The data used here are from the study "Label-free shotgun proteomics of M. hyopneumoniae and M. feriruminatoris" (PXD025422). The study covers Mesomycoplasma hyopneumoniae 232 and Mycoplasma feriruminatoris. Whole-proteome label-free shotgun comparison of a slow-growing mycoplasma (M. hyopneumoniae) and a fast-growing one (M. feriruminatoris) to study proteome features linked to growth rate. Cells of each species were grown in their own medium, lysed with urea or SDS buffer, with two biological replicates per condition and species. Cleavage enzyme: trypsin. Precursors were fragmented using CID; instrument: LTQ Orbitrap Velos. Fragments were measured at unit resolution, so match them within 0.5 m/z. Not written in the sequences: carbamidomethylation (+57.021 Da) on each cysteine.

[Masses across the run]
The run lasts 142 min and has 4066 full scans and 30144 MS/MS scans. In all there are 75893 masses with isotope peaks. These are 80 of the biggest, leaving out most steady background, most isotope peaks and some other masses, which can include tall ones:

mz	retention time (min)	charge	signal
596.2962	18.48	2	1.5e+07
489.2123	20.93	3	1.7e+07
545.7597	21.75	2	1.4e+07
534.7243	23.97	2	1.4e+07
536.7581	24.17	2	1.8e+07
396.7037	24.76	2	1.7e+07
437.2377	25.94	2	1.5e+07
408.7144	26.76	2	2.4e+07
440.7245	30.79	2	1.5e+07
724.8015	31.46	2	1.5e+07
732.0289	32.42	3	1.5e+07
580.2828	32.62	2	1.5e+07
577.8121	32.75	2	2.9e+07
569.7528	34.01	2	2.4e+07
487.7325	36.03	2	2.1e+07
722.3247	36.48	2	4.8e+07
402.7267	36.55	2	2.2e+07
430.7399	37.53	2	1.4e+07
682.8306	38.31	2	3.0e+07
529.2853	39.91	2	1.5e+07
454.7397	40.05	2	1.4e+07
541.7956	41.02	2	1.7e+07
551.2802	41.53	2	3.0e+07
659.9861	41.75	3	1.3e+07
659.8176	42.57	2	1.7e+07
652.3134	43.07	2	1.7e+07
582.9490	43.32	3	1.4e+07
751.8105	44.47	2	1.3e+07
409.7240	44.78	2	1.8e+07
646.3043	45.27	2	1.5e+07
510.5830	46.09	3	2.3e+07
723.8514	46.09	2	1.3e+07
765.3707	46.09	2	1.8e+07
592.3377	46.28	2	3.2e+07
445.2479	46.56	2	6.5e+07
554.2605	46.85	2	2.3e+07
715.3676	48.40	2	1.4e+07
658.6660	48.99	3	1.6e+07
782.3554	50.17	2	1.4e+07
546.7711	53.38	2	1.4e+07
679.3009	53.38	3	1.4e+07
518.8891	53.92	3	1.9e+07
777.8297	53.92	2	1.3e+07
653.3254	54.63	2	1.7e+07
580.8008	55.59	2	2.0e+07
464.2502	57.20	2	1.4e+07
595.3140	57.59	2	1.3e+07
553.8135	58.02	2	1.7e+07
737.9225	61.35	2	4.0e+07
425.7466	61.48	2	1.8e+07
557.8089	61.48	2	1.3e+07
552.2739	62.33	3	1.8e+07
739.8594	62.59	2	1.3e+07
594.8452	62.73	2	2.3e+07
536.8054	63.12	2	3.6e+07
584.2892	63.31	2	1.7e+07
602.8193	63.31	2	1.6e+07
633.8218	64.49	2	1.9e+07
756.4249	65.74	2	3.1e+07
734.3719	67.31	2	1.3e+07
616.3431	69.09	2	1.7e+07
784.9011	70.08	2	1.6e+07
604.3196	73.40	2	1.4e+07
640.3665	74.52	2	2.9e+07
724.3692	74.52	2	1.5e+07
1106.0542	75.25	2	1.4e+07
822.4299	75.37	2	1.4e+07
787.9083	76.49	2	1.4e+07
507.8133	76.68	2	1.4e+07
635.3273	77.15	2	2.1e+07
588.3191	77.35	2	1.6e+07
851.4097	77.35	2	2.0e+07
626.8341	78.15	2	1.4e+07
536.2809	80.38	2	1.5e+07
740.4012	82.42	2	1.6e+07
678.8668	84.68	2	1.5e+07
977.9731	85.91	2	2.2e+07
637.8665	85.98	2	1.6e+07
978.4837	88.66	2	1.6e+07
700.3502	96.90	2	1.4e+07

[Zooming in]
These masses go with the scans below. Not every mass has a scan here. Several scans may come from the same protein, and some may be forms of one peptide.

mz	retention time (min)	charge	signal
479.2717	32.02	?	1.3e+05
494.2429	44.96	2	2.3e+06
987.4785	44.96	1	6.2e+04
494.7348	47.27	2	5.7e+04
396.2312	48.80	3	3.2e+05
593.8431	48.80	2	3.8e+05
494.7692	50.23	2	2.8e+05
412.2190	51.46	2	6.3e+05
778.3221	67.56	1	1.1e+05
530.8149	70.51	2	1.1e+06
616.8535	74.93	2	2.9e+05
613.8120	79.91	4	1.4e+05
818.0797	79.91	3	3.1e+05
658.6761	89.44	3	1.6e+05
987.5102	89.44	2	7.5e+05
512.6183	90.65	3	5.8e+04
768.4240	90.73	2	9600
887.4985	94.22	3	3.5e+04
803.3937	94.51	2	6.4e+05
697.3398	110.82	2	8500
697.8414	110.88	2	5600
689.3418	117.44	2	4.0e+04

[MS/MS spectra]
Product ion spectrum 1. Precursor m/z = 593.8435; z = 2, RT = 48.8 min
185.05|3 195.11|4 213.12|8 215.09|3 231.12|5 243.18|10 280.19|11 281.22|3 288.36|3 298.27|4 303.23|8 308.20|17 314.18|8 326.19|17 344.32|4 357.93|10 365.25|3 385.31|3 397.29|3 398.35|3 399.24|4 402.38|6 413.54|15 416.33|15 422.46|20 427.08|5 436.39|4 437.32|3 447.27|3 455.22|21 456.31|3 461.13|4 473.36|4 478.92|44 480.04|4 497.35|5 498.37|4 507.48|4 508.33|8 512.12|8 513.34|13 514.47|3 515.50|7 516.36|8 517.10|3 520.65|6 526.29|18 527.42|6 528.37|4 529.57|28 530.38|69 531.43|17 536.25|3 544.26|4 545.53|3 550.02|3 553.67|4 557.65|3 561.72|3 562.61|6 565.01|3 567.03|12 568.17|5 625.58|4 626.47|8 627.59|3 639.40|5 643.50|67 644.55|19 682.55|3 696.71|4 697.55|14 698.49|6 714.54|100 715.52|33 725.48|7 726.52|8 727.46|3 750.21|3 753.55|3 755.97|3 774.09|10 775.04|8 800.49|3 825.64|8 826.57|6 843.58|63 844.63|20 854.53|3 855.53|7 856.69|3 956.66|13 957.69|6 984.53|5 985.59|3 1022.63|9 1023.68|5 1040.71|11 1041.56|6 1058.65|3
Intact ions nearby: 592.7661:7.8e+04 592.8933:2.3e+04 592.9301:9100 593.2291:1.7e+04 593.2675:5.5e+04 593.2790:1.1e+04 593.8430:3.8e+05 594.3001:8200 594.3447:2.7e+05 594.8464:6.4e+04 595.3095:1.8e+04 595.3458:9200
Candidates, best first: {"ETIEALNIRK": "almost certain"}
Peaks accounted for: 213.12 b2-H2O, 231.12 b2, 303.23 y2, 326.19 b3-H2O, 344.32 b3, 357.93 y6 2+, 398.35 y3-H2O, 416.33 y3, 422.46 y7 2+, 455.22 b4-H2O, 473.36 b4, 478.92 y8 2+, 513.34 y4-NH3, 514.47 y4-NH3 isotope, 516.36 a5, 526.29 b5-H2O, 527.42 b5-H2O isotope, 529.57 y9 2+, 530.38 y4, 531.43 y4 isotope, 544.26 b5, 626.47 y5-NH3, 627.59 y5-NH3 isotope, 639.40 b6-H2O, 643.50 y5, 644.55 y5 isotope, 697.55 y6-NH3, 698.49 y6-NH3 isotope, 714.54 y6, 715.52 y6 isotope, 825.64 y7-H2O, 843.58 y7, 844.63 y7 isotope, 956.66 y8, 957.69 y8 isotope, 1022.63 b9-H2O, 1040.71 b9 or y9-NH3

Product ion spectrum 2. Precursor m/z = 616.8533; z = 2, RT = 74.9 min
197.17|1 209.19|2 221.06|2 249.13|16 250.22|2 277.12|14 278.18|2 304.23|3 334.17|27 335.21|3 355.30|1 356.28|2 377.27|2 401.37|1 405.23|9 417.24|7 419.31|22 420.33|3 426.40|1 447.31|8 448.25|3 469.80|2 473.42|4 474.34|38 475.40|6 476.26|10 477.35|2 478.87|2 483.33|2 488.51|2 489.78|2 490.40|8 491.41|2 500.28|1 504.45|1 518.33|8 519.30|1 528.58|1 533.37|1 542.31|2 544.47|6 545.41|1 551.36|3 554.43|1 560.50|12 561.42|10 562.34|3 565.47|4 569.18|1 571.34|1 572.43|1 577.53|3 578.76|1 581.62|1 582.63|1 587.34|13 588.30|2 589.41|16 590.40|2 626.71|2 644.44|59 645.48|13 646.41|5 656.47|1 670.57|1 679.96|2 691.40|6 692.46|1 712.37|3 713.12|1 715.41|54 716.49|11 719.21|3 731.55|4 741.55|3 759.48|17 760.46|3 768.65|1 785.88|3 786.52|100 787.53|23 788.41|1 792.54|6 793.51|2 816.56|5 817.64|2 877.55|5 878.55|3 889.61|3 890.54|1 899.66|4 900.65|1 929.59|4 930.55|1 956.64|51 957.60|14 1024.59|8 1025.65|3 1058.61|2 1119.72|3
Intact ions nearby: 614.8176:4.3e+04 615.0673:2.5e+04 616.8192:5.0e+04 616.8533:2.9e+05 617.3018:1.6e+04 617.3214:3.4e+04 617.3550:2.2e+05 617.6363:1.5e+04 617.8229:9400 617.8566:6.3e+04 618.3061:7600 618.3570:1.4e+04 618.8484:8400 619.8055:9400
Candidates, best first: {"IYGIAAGIGIER": "almost certain"}
Peaks accounted for: 249.13 a2, 277.12 b2, 304.23 y2, 334.17 b3, 417.24 y3, 419.31 a4, 447.31 b4, 448.25 b4 isotope, 474.34 y4, 475.40 y4 isotope, 478.87 y10 2+, 490.40 a5, 518.33 b5, 519.30 b5 isotope, 560.50 y11 2+, 587.34 y5, 588.30 y5 isotope, 589.41 b6, 590.40 b6 isotope, 644.44 y6, 645.48 y6 isotope, 646.41 b7, 715.41 y7, 716.49 y7 isotope, 741.55 b8-H2O, 759.48 b8, 760.46 b8 isotope, 786.52 y8, 787.53 y8 isotope, 816.56 b9, 817.64 b9 isotope, 899.66 y9, 900.65 y9 isotope, 929.59 b10, 930.55 b10 isotope, 956.64 y10, 957.60 y10 isotope, 1058.61 b11, 1119.72 y11

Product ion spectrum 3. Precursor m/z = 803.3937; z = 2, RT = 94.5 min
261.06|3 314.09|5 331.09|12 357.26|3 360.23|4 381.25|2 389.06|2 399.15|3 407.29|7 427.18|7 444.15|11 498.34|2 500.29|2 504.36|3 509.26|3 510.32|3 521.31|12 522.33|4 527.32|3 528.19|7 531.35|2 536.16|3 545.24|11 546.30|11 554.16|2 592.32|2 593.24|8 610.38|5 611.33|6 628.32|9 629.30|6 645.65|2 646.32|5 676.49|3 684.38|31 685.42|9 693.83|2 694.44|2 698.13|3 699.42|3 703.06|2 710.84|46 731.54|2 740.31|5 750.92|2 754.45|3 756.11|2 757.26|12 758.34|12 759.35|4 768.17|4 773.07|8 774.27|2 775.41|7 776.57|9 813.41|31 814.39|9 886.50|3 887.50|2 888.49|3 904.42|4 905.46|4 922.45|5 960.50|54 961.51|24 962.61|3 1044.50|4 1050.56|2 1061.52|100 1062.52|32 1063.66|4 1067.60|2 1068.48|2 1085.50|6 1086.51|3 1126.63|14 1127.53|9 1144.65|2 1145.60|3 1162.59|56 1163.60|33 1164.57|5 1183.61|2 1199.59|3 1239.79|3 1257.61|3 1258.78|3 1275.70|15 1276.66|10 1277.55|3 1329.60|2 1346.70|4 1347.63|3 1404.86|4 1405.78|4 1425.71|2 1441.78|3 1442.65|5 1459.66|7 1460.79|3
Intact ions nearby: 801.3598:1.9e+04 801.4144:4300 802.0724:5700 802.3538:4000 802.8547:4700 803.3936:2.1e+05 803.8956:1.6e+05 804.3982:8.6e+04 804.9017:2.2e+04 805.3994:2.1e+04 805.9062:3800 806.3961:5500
Candidates, best first: {"SNELTTFEYNFIK": "almost certain"}
Peaks accounted for: 314.09 b3-NH3, 331.09 b3, 407.29 y3, 427.18 b4-NH3, 444.15 b4, 504.36 y4-NH3, 521.31 y4, 522.33 y4 isotope, 527.32 b5-H2O, 528.19 b5-NH3, 545.24 b5, 628.32 b6-H2O, 646.32 b6, 684.38 y5, 685.42 y5 isotope, 775.41 b7-H2O, 813.41 y6, 814.39 y6 isotope, 904.42 b8-H2O, 922.45 b8, 960.50 y7, 961.51 y7 isotope, 1044.50 y8-NH3, 1061.52 y8, 1062.52 y8 isotope, 1068.48 b9-NH3, 1085.50 b9, 1086.51 b9 isotope, 1144.65 y9-H2O, 1145.60 y9-NH3, 1162.59 y9, 1163.60 y9 isotope, 1199.59 b10, 1257.61 y10-H2O, 1258.78 y10-H2O isotope, 1275.70 y10, 1276.66 y10 isotope, 1329.60 b11-NH3, 1346.70 b11, 1347.63 b11 isotope, 1442.65 b12-NH3, 1459.66 b12, 1460.79 b12 isotope

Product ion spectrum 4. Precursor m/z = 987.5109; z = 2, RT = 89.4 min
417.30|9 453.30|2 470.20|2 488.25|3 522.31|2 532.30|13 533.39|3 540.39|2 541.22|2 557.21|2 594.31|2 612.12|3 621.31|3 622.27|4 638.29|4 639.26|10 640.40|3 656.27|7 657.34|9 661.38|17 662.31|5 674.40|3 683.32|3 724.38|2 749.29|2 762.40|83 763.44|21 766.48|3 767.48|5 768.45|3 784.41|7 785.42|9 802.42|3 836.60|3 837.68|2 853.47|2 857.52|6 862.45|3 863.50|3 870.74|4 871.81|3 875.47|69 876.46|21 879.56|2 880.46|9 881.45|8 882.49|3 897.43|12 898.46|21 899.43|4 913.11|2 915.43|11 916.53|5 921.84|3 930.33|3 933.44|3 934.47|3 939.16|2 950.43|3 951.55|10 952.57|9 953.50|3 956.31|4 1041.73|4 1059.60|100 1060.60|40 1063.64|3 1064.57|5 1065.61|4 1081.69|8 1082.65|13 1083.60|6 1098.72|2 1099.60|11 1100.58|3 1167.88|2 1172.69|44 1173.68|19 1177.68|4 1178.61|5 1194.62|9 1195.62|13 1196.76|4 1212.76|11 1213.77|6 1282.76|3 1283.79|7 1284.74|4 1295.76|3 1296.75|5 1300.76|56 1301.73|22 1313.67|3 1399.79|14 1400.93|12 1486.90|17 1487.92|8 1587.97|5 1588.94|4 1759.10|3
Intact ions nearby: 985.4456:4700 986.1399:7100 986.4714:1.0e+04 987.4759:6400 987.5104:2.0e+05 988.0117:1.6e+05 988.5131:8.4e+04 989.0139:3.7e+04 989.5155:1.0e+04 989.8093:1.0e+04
Candidates, best first: {"NTGNTSVQIALLTEDIER": "almost certain"}
Peaks accounted for: 417.30 y3, 470.20 b5-H2O, 488.25 b5, 532.30 y4, 533.39 y4 isotope, 557.21 b6-H2O, 656.27 b7-H2O, 657.34 b7-NH3, 661.38 y5, 662.31 y5 isotope, 674.40 b7, 762.40 y6, 763.44 y6 isotope, 784.41 b8-H2O, 785.42 b8-NH3, 802.42 b8, 857.52 y7-H2O, 875.47 y7, 876.46 y7 isotope, 880.46 y16 2+, 897.43 b9-H2O, 898.46 b9-NH3, 899.43 b9-NH3 isotope, 915.43 b9, 916.53 b9 isotope, 1059.60 y9, 1060.60 y9 isotope, 1081.69 b11-H2O, 1082.65 b11-NH3, 1083.60 b11-NH3 isotope, 1099.60 b11, 1100.58 b11 isotope, 1172.69 y10, 1173.68 y10 isotope, 1194.62 b12-H2O, 1195.62 b12-NH3, 1196.76 b12-NH3 isotope, 1212.76 b12, 1213.77 b12 isotope, 1282.76 y11-H2O, 1283.79 y11-NH3, 1284.74 y11-NH3 isotope, 1295.76 b13-H2O, 1296.75 b13-NH3, 1300.76 y11, 1301.73 y11 isotope, 1313.67 b13, 1399.79 y12, 1400.93 y12 isotope, 1486.90 y13, 1487.92 y13 isotope, 1587.97 y14, 1588.94 y14 isotope, 1759.10 y16

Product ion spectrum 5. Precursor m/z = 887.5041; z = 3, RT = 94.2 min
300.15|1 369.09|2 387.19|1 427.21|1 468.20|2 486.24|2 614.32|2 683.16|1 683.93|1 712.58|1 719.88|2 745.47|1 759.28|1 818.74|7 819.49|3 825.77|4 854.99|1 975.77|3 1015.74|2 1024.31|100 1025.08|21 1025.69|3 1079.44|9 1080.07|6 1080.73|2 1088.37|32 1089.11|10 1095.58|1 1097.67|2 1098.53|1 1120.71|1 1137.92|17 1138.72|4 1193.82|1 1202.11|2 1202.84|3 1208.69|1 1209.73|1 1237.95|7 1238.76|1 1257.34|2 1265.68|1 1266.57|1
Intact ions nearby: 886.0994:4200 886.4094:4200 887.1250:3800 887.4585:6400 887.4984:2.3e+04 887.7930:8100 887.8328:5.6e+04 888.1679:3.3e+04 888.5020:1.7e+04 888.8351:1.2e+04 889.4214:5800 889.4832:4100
Candidates, best first: {"SVAEVQPSVLQVVNLPLVERPVCK": "highly likely"}
Peaks accounted for: 975.77 y17 2+, 1024.31 y18 2+, 1079.44 y19-H2O 2+ or b20 2+, 1088.37 y19 2+, 1137.92 y20 2+

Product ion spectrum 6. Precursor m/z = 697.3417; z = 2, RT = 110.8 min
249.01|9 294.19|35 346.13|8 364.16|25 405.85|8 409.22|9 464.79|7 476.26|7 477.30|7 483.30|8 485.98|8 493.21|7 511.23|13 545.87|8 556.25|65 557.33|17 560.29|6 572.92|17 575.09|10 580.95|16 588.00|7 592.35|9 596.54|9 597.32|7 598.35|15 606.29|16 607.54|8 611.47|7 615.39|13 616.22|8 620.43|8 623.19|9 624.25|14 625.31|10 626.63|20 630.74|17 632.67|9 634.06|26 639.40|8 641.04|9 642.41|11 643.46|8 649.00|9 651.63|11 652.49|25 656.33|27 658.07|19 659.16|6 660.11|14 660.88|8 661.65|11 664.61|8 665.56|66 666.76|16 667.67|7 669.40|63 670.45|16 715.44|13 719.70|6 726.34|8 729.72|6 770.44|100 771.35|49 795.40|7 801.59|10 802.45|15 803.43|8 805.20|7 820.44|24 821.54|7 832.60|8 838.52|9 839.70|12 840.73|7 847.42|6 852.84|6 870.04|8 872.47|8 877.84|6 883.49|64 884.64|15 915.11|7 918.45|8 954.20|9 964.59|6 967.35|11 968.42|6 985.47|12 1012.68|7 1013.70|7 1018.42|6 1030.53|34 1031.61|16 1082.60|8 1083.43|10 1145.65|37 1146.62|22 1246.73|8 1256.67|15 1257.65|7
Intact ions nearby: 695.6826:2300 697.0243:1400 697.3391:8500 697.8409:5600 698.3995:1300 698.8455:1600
Candidates, best first: {"M[Oxidation]TDFLTIFDFK": "almost certain"}
Peaks accounted for: 249.01 b2, 294.19 y2, 346.13 b3-H2O, 364.16 b3, 409.22 y3, 483.30 a4, 493.21 b4-H2O, 511.23 b4, 556.25 y4, 557.33 y4 isotope, 606.29 b5-H2O, 624.25 b5, 669.40 y5, 670.45 y5 isotope, 770.44 y6, 771.35 y6 isotope, 820.44 b7-H2O, 821.54 b7-H2O isotope, 838.52 b7, 883.49 y7, 884.64 y7 isotope, 985.47 b8, 1012.68 y8-H2O, 1030.53 y8, 1031.61 y8 isotope, 1082.60 b9-H2O, 1145.65 y9, 1146.62 y9 isotope, 1246.73 y10

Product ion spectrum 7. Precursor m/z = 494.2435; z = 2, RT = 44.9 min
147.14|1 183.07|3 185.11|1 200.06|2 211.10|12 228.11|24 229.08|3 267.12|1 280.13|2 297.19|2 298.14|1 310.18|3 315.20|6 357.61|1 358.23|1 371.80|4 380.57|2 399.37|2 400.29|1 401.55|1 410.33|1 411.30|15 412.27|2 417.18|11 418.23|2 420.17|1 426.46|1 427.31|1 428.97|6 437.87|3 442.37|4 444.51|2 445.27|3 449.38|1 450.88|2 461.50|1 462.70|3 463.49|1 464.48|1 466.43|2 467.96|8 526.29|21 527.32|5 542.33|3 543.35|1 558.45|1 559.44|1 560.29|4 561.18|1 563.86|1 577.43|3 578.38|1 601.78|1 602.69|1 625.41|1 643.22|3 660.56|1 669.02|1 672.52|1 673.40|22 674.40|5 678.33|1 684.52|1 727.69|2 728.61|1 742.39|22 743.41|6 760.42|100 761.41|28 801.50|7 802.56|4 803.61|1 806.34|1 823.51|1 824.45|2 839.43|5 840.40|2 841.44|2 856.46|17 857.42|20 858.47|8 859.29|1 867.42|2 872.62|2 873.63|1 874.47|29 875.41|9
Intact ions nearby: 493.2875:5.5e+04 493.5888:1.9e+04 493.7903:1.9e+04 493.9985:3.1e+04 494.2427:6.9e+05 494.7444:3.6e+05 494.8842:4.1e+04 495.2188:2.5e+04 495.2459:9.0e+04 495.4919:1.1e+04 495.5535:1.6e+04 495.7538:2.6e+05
Candidates, best first: {"INSFDTYK": "almost certain"}
Peaks accounted for: 211.10 b2-NH3, 228.11 b2, 297.19 b3-H2O, 310.18 y2, 315.20 b3, 411.30 y3, 412.27 y3 isotope, 437.87 y7 2+, 445.27 b4-NH3, 526.29 y4, 527.32 y4 isotope, 560.29 b5-NH3, 561.18 b5-NH3 isotope, 577.43 b5, 578.38 b5 isotope, 673.40 y5, 674.40 y5 isotope, 742.39 y6-H2O, 760.42 y6, 761.41 y6 isotope, 824.45 b7-NH3, 856.46 y7-H2O, 857.42 y7-NH3, 858.47 y7-NH3 isotope, 874.47 y7, 875.41 y7 isotope

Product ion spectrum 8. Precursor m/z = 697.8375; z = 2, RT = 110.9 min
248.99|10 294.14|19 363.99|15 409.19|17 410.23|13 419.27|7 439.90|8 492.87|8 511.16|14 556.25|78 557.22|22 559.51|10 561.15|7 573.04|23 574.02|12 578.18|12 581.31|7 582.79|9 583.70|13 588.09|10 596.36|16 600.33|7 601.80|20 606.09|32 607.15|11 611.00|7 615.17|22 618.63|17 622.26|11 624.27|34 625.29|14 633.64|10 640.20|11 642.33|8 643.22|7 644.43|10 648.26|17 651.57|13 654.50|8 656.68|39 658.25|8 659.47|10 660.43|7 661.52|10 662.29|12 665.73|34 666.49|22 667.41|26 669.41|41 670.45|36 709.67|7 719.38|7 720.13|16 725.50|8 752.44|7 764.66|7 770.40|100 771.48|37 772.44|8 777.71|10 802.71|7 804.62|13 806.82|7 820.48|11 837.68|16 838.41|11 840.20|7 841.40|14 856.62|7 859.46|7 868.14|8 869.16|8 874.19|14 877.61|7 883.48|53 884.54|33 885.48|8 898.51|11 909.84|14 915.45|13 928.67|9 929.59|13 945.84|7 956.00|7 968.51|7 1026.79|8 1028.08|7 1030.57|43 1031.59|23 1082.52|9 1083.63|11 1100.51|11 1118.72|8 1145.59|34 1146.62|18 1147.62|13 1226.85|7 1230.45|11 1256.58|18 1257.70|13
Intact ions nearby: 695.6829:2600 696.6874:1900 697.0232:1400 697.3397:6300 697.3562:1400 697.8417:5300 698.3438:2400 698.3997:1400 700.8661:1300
Candidates, best first: {"M[Oxidation]TDFLTIFDFK as its M+1 isotope": "almost certain"}
Peaks accounted for: 248.99 b2, 294.14 y2, 363.99 b3, 409.19 y3, 511.16 b4, 556.25 y4, 557.22 y4 isotope, 624.27 b5, 625.29 b5 isotope, 669.41 y5, 752.44 y6-H2O, 770.40 y6, 771.48 y6 isotope, 820.48 b7-H2O, 838.41 b7, 883.48 y7, 884.54 y7 isotope, 1030.57 y8, 1031.59 y8 isotope, 1082.52 b9-H2O, 1100.51 b9, 1145.59 y9, 1146.62 y9 isotope

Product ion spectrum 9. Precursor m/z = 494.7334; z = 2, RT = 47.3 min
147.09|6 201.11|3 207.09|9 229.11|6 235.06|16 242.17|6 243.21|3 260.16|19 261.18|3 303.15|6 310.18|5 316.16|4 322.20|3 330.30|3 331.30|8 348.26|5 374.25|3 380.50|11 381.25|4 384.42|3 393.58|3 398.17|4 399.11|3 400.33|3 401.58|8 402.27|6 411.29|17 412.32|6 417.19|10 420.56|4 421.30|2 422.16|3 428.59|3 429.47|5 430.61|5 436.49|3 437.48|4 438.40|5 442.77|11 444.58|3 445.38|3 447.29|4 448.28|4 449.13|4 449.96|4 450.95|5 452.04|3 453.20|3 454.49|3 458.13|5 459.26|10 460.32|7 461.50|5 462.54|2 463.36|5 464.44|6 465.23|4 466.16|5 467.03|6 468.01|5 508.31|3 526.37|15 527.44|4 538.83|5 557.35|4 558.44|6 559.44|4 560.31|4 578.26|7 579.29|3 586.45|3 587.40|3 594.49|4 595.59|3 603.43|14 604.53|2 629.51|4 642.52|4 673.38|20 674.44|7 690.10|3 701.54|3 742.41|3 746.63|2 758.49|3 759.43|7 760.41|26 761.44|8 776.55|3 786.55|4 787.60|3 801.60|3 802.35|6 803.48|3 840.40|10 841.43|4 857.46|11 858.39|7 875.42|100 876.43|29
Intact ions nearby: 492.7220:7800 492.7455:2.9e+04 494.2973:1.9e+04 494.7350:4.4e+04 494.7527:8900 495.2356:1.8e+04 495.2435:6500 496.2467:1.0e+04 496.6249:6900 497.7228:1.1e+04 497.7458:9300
Against scan 7, this peptide measures about 0.98 Da heavier. Shared peaks include that scan's y2, y3, y4, y5 and y6.
Candidates, best first: {"IN[Deamidated]SFDTYK": "almost certain"}
Peaks accounted for: 147.09 y1, 229.11 b2, 310.18 y2, 316.16 b3, 411.29 y3, 412.32 y3 isotope, 463.36 b4, 508.31 y4-H2O, 526.37 y4, 527.44 y4 isotope, 560.31 b5-H2O, 578.26 b5, 579.29 b5 isotope, 673.38 y5, 674.44 y5 isotope, 742.41 y6-H2O, 760.41 y6, 761.44 y6 isotope, 857.46 y7-H2O, 875.42 y7, 876.43 y7 isotope

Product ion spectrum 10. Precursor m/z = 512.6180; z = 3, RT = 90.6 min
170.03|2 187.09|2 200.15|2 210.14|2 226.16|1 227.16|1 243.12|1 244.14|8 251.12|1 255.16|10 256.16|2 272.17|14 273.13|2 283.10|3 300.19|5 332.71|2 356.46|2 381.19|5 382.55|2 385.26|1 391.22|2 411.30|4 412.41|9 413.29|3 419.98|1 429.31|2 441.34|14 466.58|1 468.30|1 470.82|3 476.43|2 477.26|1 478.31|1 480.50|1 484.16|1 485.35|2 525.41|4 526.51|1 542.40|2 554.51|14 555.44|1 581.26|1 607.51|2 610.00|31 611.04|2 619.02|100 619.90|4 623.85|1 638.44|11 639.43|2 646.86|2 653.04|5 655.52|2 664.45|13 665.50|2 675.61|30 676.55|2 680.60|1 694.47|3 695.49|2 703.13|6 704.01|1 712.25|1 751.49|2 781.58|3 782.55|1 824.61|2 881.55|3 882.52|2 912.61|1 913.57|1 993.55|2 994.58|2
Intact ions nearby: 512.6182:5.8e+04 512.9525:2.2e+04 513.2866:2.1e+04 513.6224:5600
Candidates, best first: {"WIEILGCGLLHPK": "almost certain"}
Peaks accounted for: 244.14 y2, 272.17 a2, 300.19 b2, 381.19 y3, 411.30 b3-H2O, 441.34 y8 2+, 554.51 y10 2+, 607.51 y5, 610.00 y11-H2O 2+, 619.02 y11 2+, 664.45 y6, 665.50 y6 isotope, 675.61 y12 2+, 694.47 b6-H2O, 881.55 y8, 882.52 y8 isotope

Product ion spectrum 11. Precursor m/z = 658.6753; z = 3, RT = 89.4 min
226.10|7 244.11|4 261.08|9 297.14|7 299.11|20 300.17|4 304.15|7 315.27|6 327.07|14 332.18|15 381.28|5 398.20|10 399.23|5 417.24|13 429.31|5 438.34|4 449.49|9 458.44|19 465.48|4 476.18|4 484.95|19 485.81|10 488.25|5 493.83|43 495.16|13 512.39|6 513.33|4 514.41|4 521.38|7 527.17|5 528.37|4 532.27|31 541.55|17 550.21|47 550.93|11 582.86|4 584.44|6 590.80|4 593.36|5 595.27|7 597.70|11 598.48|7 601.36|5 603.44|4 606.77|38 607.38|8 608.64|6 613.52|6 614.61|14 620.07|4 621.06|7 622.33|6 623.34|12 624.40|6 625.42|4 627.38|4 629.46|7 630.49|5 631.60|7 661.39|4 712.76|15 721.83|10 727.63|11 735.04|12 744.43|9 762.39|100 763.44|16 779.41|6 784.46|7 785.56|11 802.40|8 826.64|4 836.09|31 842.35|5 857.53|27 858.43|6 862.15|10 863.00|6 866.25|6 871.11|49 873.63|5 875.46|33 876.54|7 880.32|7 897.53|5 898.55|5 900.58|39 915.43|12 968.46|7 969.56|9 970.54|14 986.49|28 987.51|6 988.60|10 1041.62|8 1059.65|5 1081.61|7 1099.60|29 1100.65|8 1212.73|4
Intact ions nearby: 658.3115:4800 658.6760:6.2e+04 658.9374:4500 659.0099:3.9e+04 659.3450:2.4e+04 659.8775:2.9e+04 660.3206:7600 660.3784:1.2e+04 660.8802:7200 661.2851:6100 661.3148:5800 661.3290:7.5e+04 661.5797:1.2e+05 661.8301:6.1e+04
Same neutral mass as scan 4, in a different charge state and at about the same time. The peaks in common include that scan's b11, b12, y3, y4, y5, y6, y7 and y9.
Candidates, best first: {"NTGNTSVQIALLTEDIER": "almost certain"}
Peaks accounted for: 304.15 y2, 417.24 y3, 449.49 b9-H2O 2+, 458.44 b9 2+, 484.95 b10-H2O 2+, 488.25 b5, 493.83 b10 2+, 532.27 y4, 541.55 b11-H2O 2+, 550.21 b11 2+, 606.77 b12 2+, 661.39 y5, 721.83 b14 2+, 735.04 y13-H2O 2+, 762.39 y6, 763.44 y6 isotope, 779.41 b15 2+, 785.56 y14-H2O 2+, 802.40 b8, 836.09 b16 2+, 857.53 y7-H2O, 871.11 y16-H2O 2+, 875.46 y7, 876.54 y7 isotope, 900.58 b17 2+, 915.43 b9, 968.46 b10-H2O, 970.54 y8-H2O, 986.49 b10, 987.51 b10 isotope, 988.60 y8, 1059.65 y9, 1081.61 b11-H2O, 1099.60 b11, 1100.65 b11 isotope, 1212.73 b12

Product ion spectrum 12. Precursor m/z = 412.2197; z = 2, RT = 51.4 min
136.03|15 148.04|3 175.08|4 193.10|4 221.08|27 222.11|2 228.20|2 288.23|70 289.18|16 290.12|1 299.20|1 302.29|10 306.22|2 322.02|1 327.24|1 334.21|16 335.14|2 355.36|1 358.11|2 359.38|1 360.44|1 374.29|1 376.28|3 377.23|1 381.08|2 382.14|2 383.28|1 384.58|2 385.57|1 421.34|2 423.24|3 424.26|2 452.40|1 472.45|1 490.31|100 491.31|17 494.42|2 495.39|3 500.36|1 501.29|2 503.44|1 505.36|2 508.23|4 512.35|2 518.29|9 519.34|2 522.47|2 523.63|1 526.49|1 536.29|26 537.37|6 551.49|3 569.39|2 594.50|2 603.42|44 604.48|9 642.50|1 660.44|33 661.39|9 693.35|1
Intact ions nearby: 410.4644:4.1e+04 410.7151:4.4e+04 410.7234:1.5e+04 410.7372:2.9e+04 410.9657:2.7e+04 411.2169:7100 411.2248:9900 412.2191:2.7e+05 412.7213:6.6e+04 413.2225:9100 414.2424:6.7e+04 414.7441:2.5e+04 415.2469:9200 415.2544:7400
Candidates, best first: {"YGISDIR": "almost certain"}
Peaks accounted for: 175.08 y1, 193.10 a2, 221.08 b2, 288.23 y2, 302.29 y5 2+, 334.21 b3, 490.31 y4, 491.31 y4 isotope, 508.23 a5, 518.29 b5-H2O, 519.34 b5-H2O isotope, 536.29 b5, 537.37 b5 isotope, 603.42 y5, 604.48 y5 isotope, 660.44 y6, 661.39 y6 isotope

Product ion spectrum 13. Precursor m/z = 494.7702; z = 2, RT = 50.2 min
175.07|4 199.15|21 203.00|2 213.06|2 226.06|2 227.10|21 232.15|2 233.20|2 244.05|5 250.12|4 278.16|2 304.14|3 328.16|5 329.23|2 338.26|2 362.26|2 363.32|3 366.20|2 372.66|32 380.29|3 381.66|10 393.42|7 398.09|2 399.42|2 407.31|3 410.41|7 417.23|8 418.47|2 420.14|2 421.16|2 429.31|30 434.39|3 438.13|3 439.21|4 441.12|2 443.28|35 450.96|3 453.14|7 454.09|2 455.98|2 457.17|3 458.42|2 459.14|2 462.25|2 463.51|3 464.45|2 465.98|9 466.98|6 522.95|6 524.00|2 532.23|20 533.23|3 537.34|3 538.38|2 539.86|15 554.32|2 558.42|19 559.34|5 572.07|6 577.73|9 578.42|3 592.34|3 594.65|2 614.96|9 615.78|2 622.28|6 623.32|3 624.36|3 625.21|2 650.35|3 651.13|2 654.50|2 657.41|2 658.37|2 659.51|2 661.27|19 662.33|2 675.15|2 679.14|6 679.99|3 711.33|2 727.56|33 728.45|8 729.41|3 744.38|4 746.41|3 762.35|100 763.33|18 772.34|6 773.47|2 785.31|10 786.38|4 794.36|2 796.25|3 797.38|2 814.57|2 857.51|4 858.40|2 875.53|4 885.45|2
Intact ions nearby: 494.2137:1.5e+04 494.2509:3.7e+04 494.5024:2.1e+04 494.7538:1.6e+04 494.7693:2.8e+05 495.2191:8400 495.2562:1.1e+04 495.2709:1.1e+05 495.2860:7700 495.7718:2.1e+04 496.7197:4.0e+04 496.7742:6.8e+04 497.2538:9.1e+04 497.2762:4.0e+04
Compared with scan 11, the neutral mass is about 985.48 Da lighter. Shared peaks include that scan's y2, y3, y4, y5 and y6. Shifted by that mass: scan 11's b12 to 227.10 (b2 here).
Candidates, best first: {"LLTEDIER": "almost certain"}
Peaks accounted for: 175.07 y1, 199.15 a2, 227.10 b2, 304.14 y2, 328.16 b3, 372.66 y6-H2O 2+, 381.66 y6 2+, 417.23 y3, 429.31 y7-H2O 2+ or a4, 439.21 b4-H2O, 457.17 b4, 532.23 y4, 533.23 y4 isotope, 554.32 b5-H2O, 661.27 y5, 662.33 y5 isotope, 744.38 y6-H2O, 762.35 y6, 763.33 y6 isotope

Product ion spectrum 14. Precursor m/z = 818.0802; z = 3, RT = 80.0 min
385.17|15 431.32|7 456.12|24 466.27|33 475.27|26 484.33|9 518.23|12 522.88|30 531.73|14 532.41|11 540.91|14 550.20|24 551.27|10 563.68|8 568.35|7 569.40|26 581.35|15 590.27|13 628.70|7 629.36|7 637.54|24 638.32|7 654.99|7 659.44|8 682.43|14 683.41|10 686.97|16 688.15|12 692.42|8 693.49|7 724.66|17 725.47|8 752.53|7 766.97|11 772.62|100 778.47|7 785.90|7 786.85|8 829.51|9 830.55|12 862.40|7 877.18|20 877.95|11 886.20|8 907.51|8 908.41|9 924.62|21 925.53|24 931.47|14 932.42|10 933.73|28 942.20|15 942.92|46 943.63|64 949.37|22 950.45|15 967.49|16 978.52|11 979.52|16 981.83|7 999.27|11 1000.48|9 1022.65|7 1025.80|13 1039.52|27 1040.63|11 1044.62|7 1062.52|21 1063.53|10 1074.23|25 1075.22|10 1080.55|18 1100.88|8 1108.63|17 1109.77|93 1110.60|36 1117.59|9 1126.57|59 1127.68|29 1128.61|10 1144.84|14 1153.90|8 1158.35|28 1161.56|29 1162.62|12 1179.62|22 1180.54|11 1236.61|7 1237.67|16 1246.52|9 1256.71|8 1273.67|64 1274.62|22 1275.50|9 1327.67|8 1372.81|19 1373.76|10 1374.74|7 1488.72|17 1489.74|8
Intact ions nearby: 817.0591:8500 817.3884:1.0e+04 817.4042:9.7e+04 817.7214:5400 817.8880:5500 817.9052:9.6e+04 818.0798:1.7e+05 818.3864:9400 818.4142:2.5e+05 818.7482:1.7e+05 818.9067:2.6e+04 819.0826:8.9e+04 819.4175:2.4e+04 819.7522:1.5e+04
Candidates, best first: {"HPAFDPSQSLVFSDNQLLATHK": "almost certain"}
Peaks accounted for: 385.17 y3, 456.12 y4, 484.33 b9 2+, 540.91 b10 2+, 568.35 b5, 569.40 y5, 590.27 b11 2+, 637.54 y11 2+, 654.99 b12-H2O 2+, 682.43 y6, 686.97 y12 2+, 752.53 b7, 772.62 y21 3+, 786.85 y14 2+, 862.40 b8-H2O, 886.20 b16 2+ or y16-NH3 2+, 907.51 y8-NH3, 924.62 y8, 942.92 y17 2+ or b17 2+, 967.49 b9, 999.27 b18 2+, 1039.52 y9, 1040.63 y9 isotope, 1062.52 b10-H2O, 1074.23 y19 2+, 1080.55 b10, 1108.63 y10-H2O, 1109.77 y20 2+, 1126.57 y10, 1127.68 y10 isotope, 1153.90 b21 2+, 1158.35 y21 2+, 1161.56 b11-H2O, 1162.62 b11-H2O isotope, 1179.62 b11, 1180.54 b11 isotope, 1273.67 y11, 1274.62 y11 isotope, 1372.81 y12, 1373.76 y12 isotope

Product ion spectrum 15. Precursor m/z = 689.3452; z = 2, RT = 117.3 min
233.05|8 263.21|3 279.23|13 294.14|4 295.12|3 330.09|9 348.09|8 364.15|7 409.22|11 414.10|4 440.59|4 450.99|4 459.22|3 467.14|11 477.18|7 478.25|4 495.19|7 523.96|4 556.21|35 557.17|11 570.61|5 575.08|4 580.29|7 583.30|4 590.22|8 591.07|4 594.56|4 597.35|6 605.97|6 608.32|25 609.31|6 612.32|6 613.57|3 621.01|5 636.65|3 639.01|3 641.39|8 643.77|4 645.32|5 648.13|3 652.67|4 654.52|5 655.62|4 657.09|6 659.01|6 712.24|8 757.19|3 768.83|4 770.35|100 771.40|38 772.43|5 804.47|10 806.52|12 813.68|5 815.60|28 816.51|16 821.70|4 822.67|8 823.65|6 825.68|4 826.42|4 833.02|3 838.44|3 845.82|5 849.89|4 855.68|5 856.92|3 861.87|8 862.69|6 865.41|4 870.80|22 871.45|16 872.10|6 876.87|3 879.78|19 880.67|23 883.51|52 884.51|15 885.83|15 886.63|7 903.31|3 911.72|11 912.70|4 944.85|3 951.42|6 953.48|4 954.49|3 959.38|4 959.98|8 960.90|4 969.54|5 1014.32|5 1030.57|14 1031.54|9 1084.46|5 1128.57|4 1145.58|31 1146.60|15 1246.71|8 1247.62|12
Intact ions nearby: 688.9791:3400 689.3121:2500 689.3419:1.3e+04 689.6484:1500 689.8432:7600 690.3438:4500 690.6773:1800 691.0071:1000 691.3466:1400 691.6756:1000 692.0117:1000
Against scan 6, the neutral mass is about 15.99 Da lighter. The peaks in common include scan 6's y2, y3, y4, y6, y7, y8, y9 and y10. Shifted by that mass: scan 6's b2 to 233.05, b3 to 348.09, b4 to 495.19, b5 to 608.32, b8 to 969.54.
Candidates, best first: {"MTDFLTIFDFK": "almost certain"}
Peaks accounted for: 233.05 b2, 294.14 y2, 330.09 b3-H2O, 348.09 b3, 409.22 y3, 467.14 a4, 477.18 b4-H2O, 495.19 b4, 556.21 y4, 557.17 y4 isotope, 580.29 a5, 590.22 b5-H2O, 591.07 b5-H2O isotope, 608.32 b5, 609.31 b5 isotope, 770.35 y6, 771.40 y6 isotope, 804.47 b7-H2O, 865.41 y7-H2O, 883.51 y7, 884.51 y7 isotope, 951.42 b8-H2O, 969.54 b8, 1030.57 y8, 1031.54 y8 isotope, 1084.46 b9, 1128.57 y9-NH3, 1145.58 y9, 1146.60 y9 isotope, 1246.71 y10

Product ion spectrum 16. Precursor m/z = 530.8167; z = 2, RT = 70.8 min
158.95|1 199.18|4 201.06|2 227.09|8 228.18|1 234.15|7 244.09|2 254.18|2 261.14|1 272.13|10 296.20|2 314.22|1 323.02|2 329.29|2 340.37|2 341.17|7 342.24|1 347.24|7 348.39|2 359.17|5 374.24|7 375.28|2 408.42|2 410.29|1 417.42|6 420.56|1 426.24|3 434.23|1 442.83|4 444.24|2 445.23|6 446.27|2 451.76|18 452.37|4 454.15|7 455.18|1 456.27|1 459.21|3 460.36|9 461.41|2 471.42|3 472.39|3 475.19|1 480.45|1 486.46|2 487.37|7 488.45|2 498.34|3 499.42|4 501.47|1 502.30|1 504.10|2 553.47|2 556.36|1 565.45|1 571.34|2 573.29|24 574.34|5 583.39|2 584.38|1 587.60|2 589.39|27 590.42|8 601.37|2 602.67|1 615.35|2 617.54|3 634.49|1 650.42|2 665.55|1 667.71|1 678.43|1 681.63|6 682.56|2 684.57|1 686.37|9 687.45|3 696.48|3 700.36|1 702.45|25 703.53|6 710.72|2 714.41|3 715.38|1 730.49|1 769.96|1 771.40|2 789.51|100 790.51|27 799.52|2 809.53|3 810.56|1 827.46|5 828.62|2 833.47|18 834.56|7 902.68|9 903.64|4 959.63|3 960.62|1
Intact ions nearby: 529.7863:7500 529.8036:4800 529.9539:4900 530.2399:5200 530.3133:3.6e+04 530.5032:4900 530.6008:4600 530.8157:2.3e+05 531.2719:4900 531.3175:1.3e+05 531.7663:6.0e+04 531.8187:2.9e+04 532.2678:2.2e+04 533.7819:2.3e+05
Candidates, best first: {"TGISIEIISK": "almost certain"}
Peaks accounted for: 234.15 y2, 244.09 a3, 272.13 b3, 329.29 y3-H2O, 341.17 b4-H2O, 347.24 y3, 359.17 b4, 451.76 y8 2+, 460.36 y4, 461.41 y4 isotope, 472.39 b5, 571.34 y5-H2O, 573.29 a6, 583.39 b6-H2O, 584.38 b6-H2O isotope, 589.39 y5, 590.42 y5 isotope, 686.37 a7, 696.48 b7-H2O, 702.45 y6, 703.53 y6 isotope, 714.41 b7, 715.38 b7 isotope, 789.51 y7, 790.51 y7 isotope, 809.53 b8-H2O, 810.56 b8-H2O isotope, 827.46 b8, 828.62 b8 isotope, 902.68 y8, 903.64 y8 isotope, 959.63 y9, 960.62 y9 isotope

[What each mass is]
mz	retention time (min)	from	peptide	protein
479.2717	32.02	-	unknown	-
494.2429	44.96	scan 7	INSFDTYK	rpsO
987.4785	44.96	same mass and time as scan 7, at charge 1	INSFDTYK	rpsO
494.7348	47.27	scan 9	IN[Deamidated]SFDTYK	rpsO
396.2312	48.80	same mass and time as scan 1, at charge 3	ETIEALNIRK	rpsO
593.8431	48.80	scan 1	ETIEALNIRK	rpsO
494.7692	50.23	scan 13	LLTEDIER	rpsO
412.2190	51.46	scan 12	YGISDIR	pheS
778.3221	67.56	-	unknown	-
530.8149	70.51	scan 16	TGISIEIISK	pheS
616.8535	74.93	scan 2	IYGIAAGIGIER	pheS
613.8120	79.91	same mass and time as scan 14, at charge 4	HPAFDPSQSLVFSDNQLLATHK	pheS
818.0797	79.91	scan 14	HPAFDPSQSLVFSDNQLLATHK	pheS
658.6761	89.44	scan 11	NTGNTSVQIALLTEDIER	rpsO
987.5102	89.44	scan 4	NTGNTSVQIALLTEDIER	rpsO
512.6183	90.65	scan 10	WIEILGCGLLHPK	pheS
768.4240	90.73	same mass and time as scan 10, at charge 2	WIEILGCGLLHPK	pheS
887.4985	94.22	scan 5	SVAEVQPSVLQVVNLPLVERPVCK	-
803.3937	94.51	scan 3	SNELTTFEYNFIK	pheS
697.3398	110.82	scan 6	M[Oxidation]TDFLTIFDFK	pheS
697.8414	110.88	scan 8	M[Oxidation]TDFLTIFDFK as its M+1 isotope	pheS
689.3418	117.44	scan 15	MTDFLTIFDFK	pheS

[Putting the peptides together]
- Scans 1, 4, 7, 9, 11 and 13: 4 peptides of Small ribosomal subunit protein uS15 (rpsO, P0C0K0, Mesomycoplasma hyopneumoniae). These scans cover residues 20-37 and 71-88 of its 88 residues.
- Scans 2, 3, 6, 8, 10, 12, 14, 15 and 16: 7 peptides of phenylalanine--tRNA ligase (pheS, Q601U5, Mesomycoplasma hyopneumoniae). These scans cover residues 15-25, 29-41, 48-79, 165-177, 189-200 and 206-212 of its 226 residues.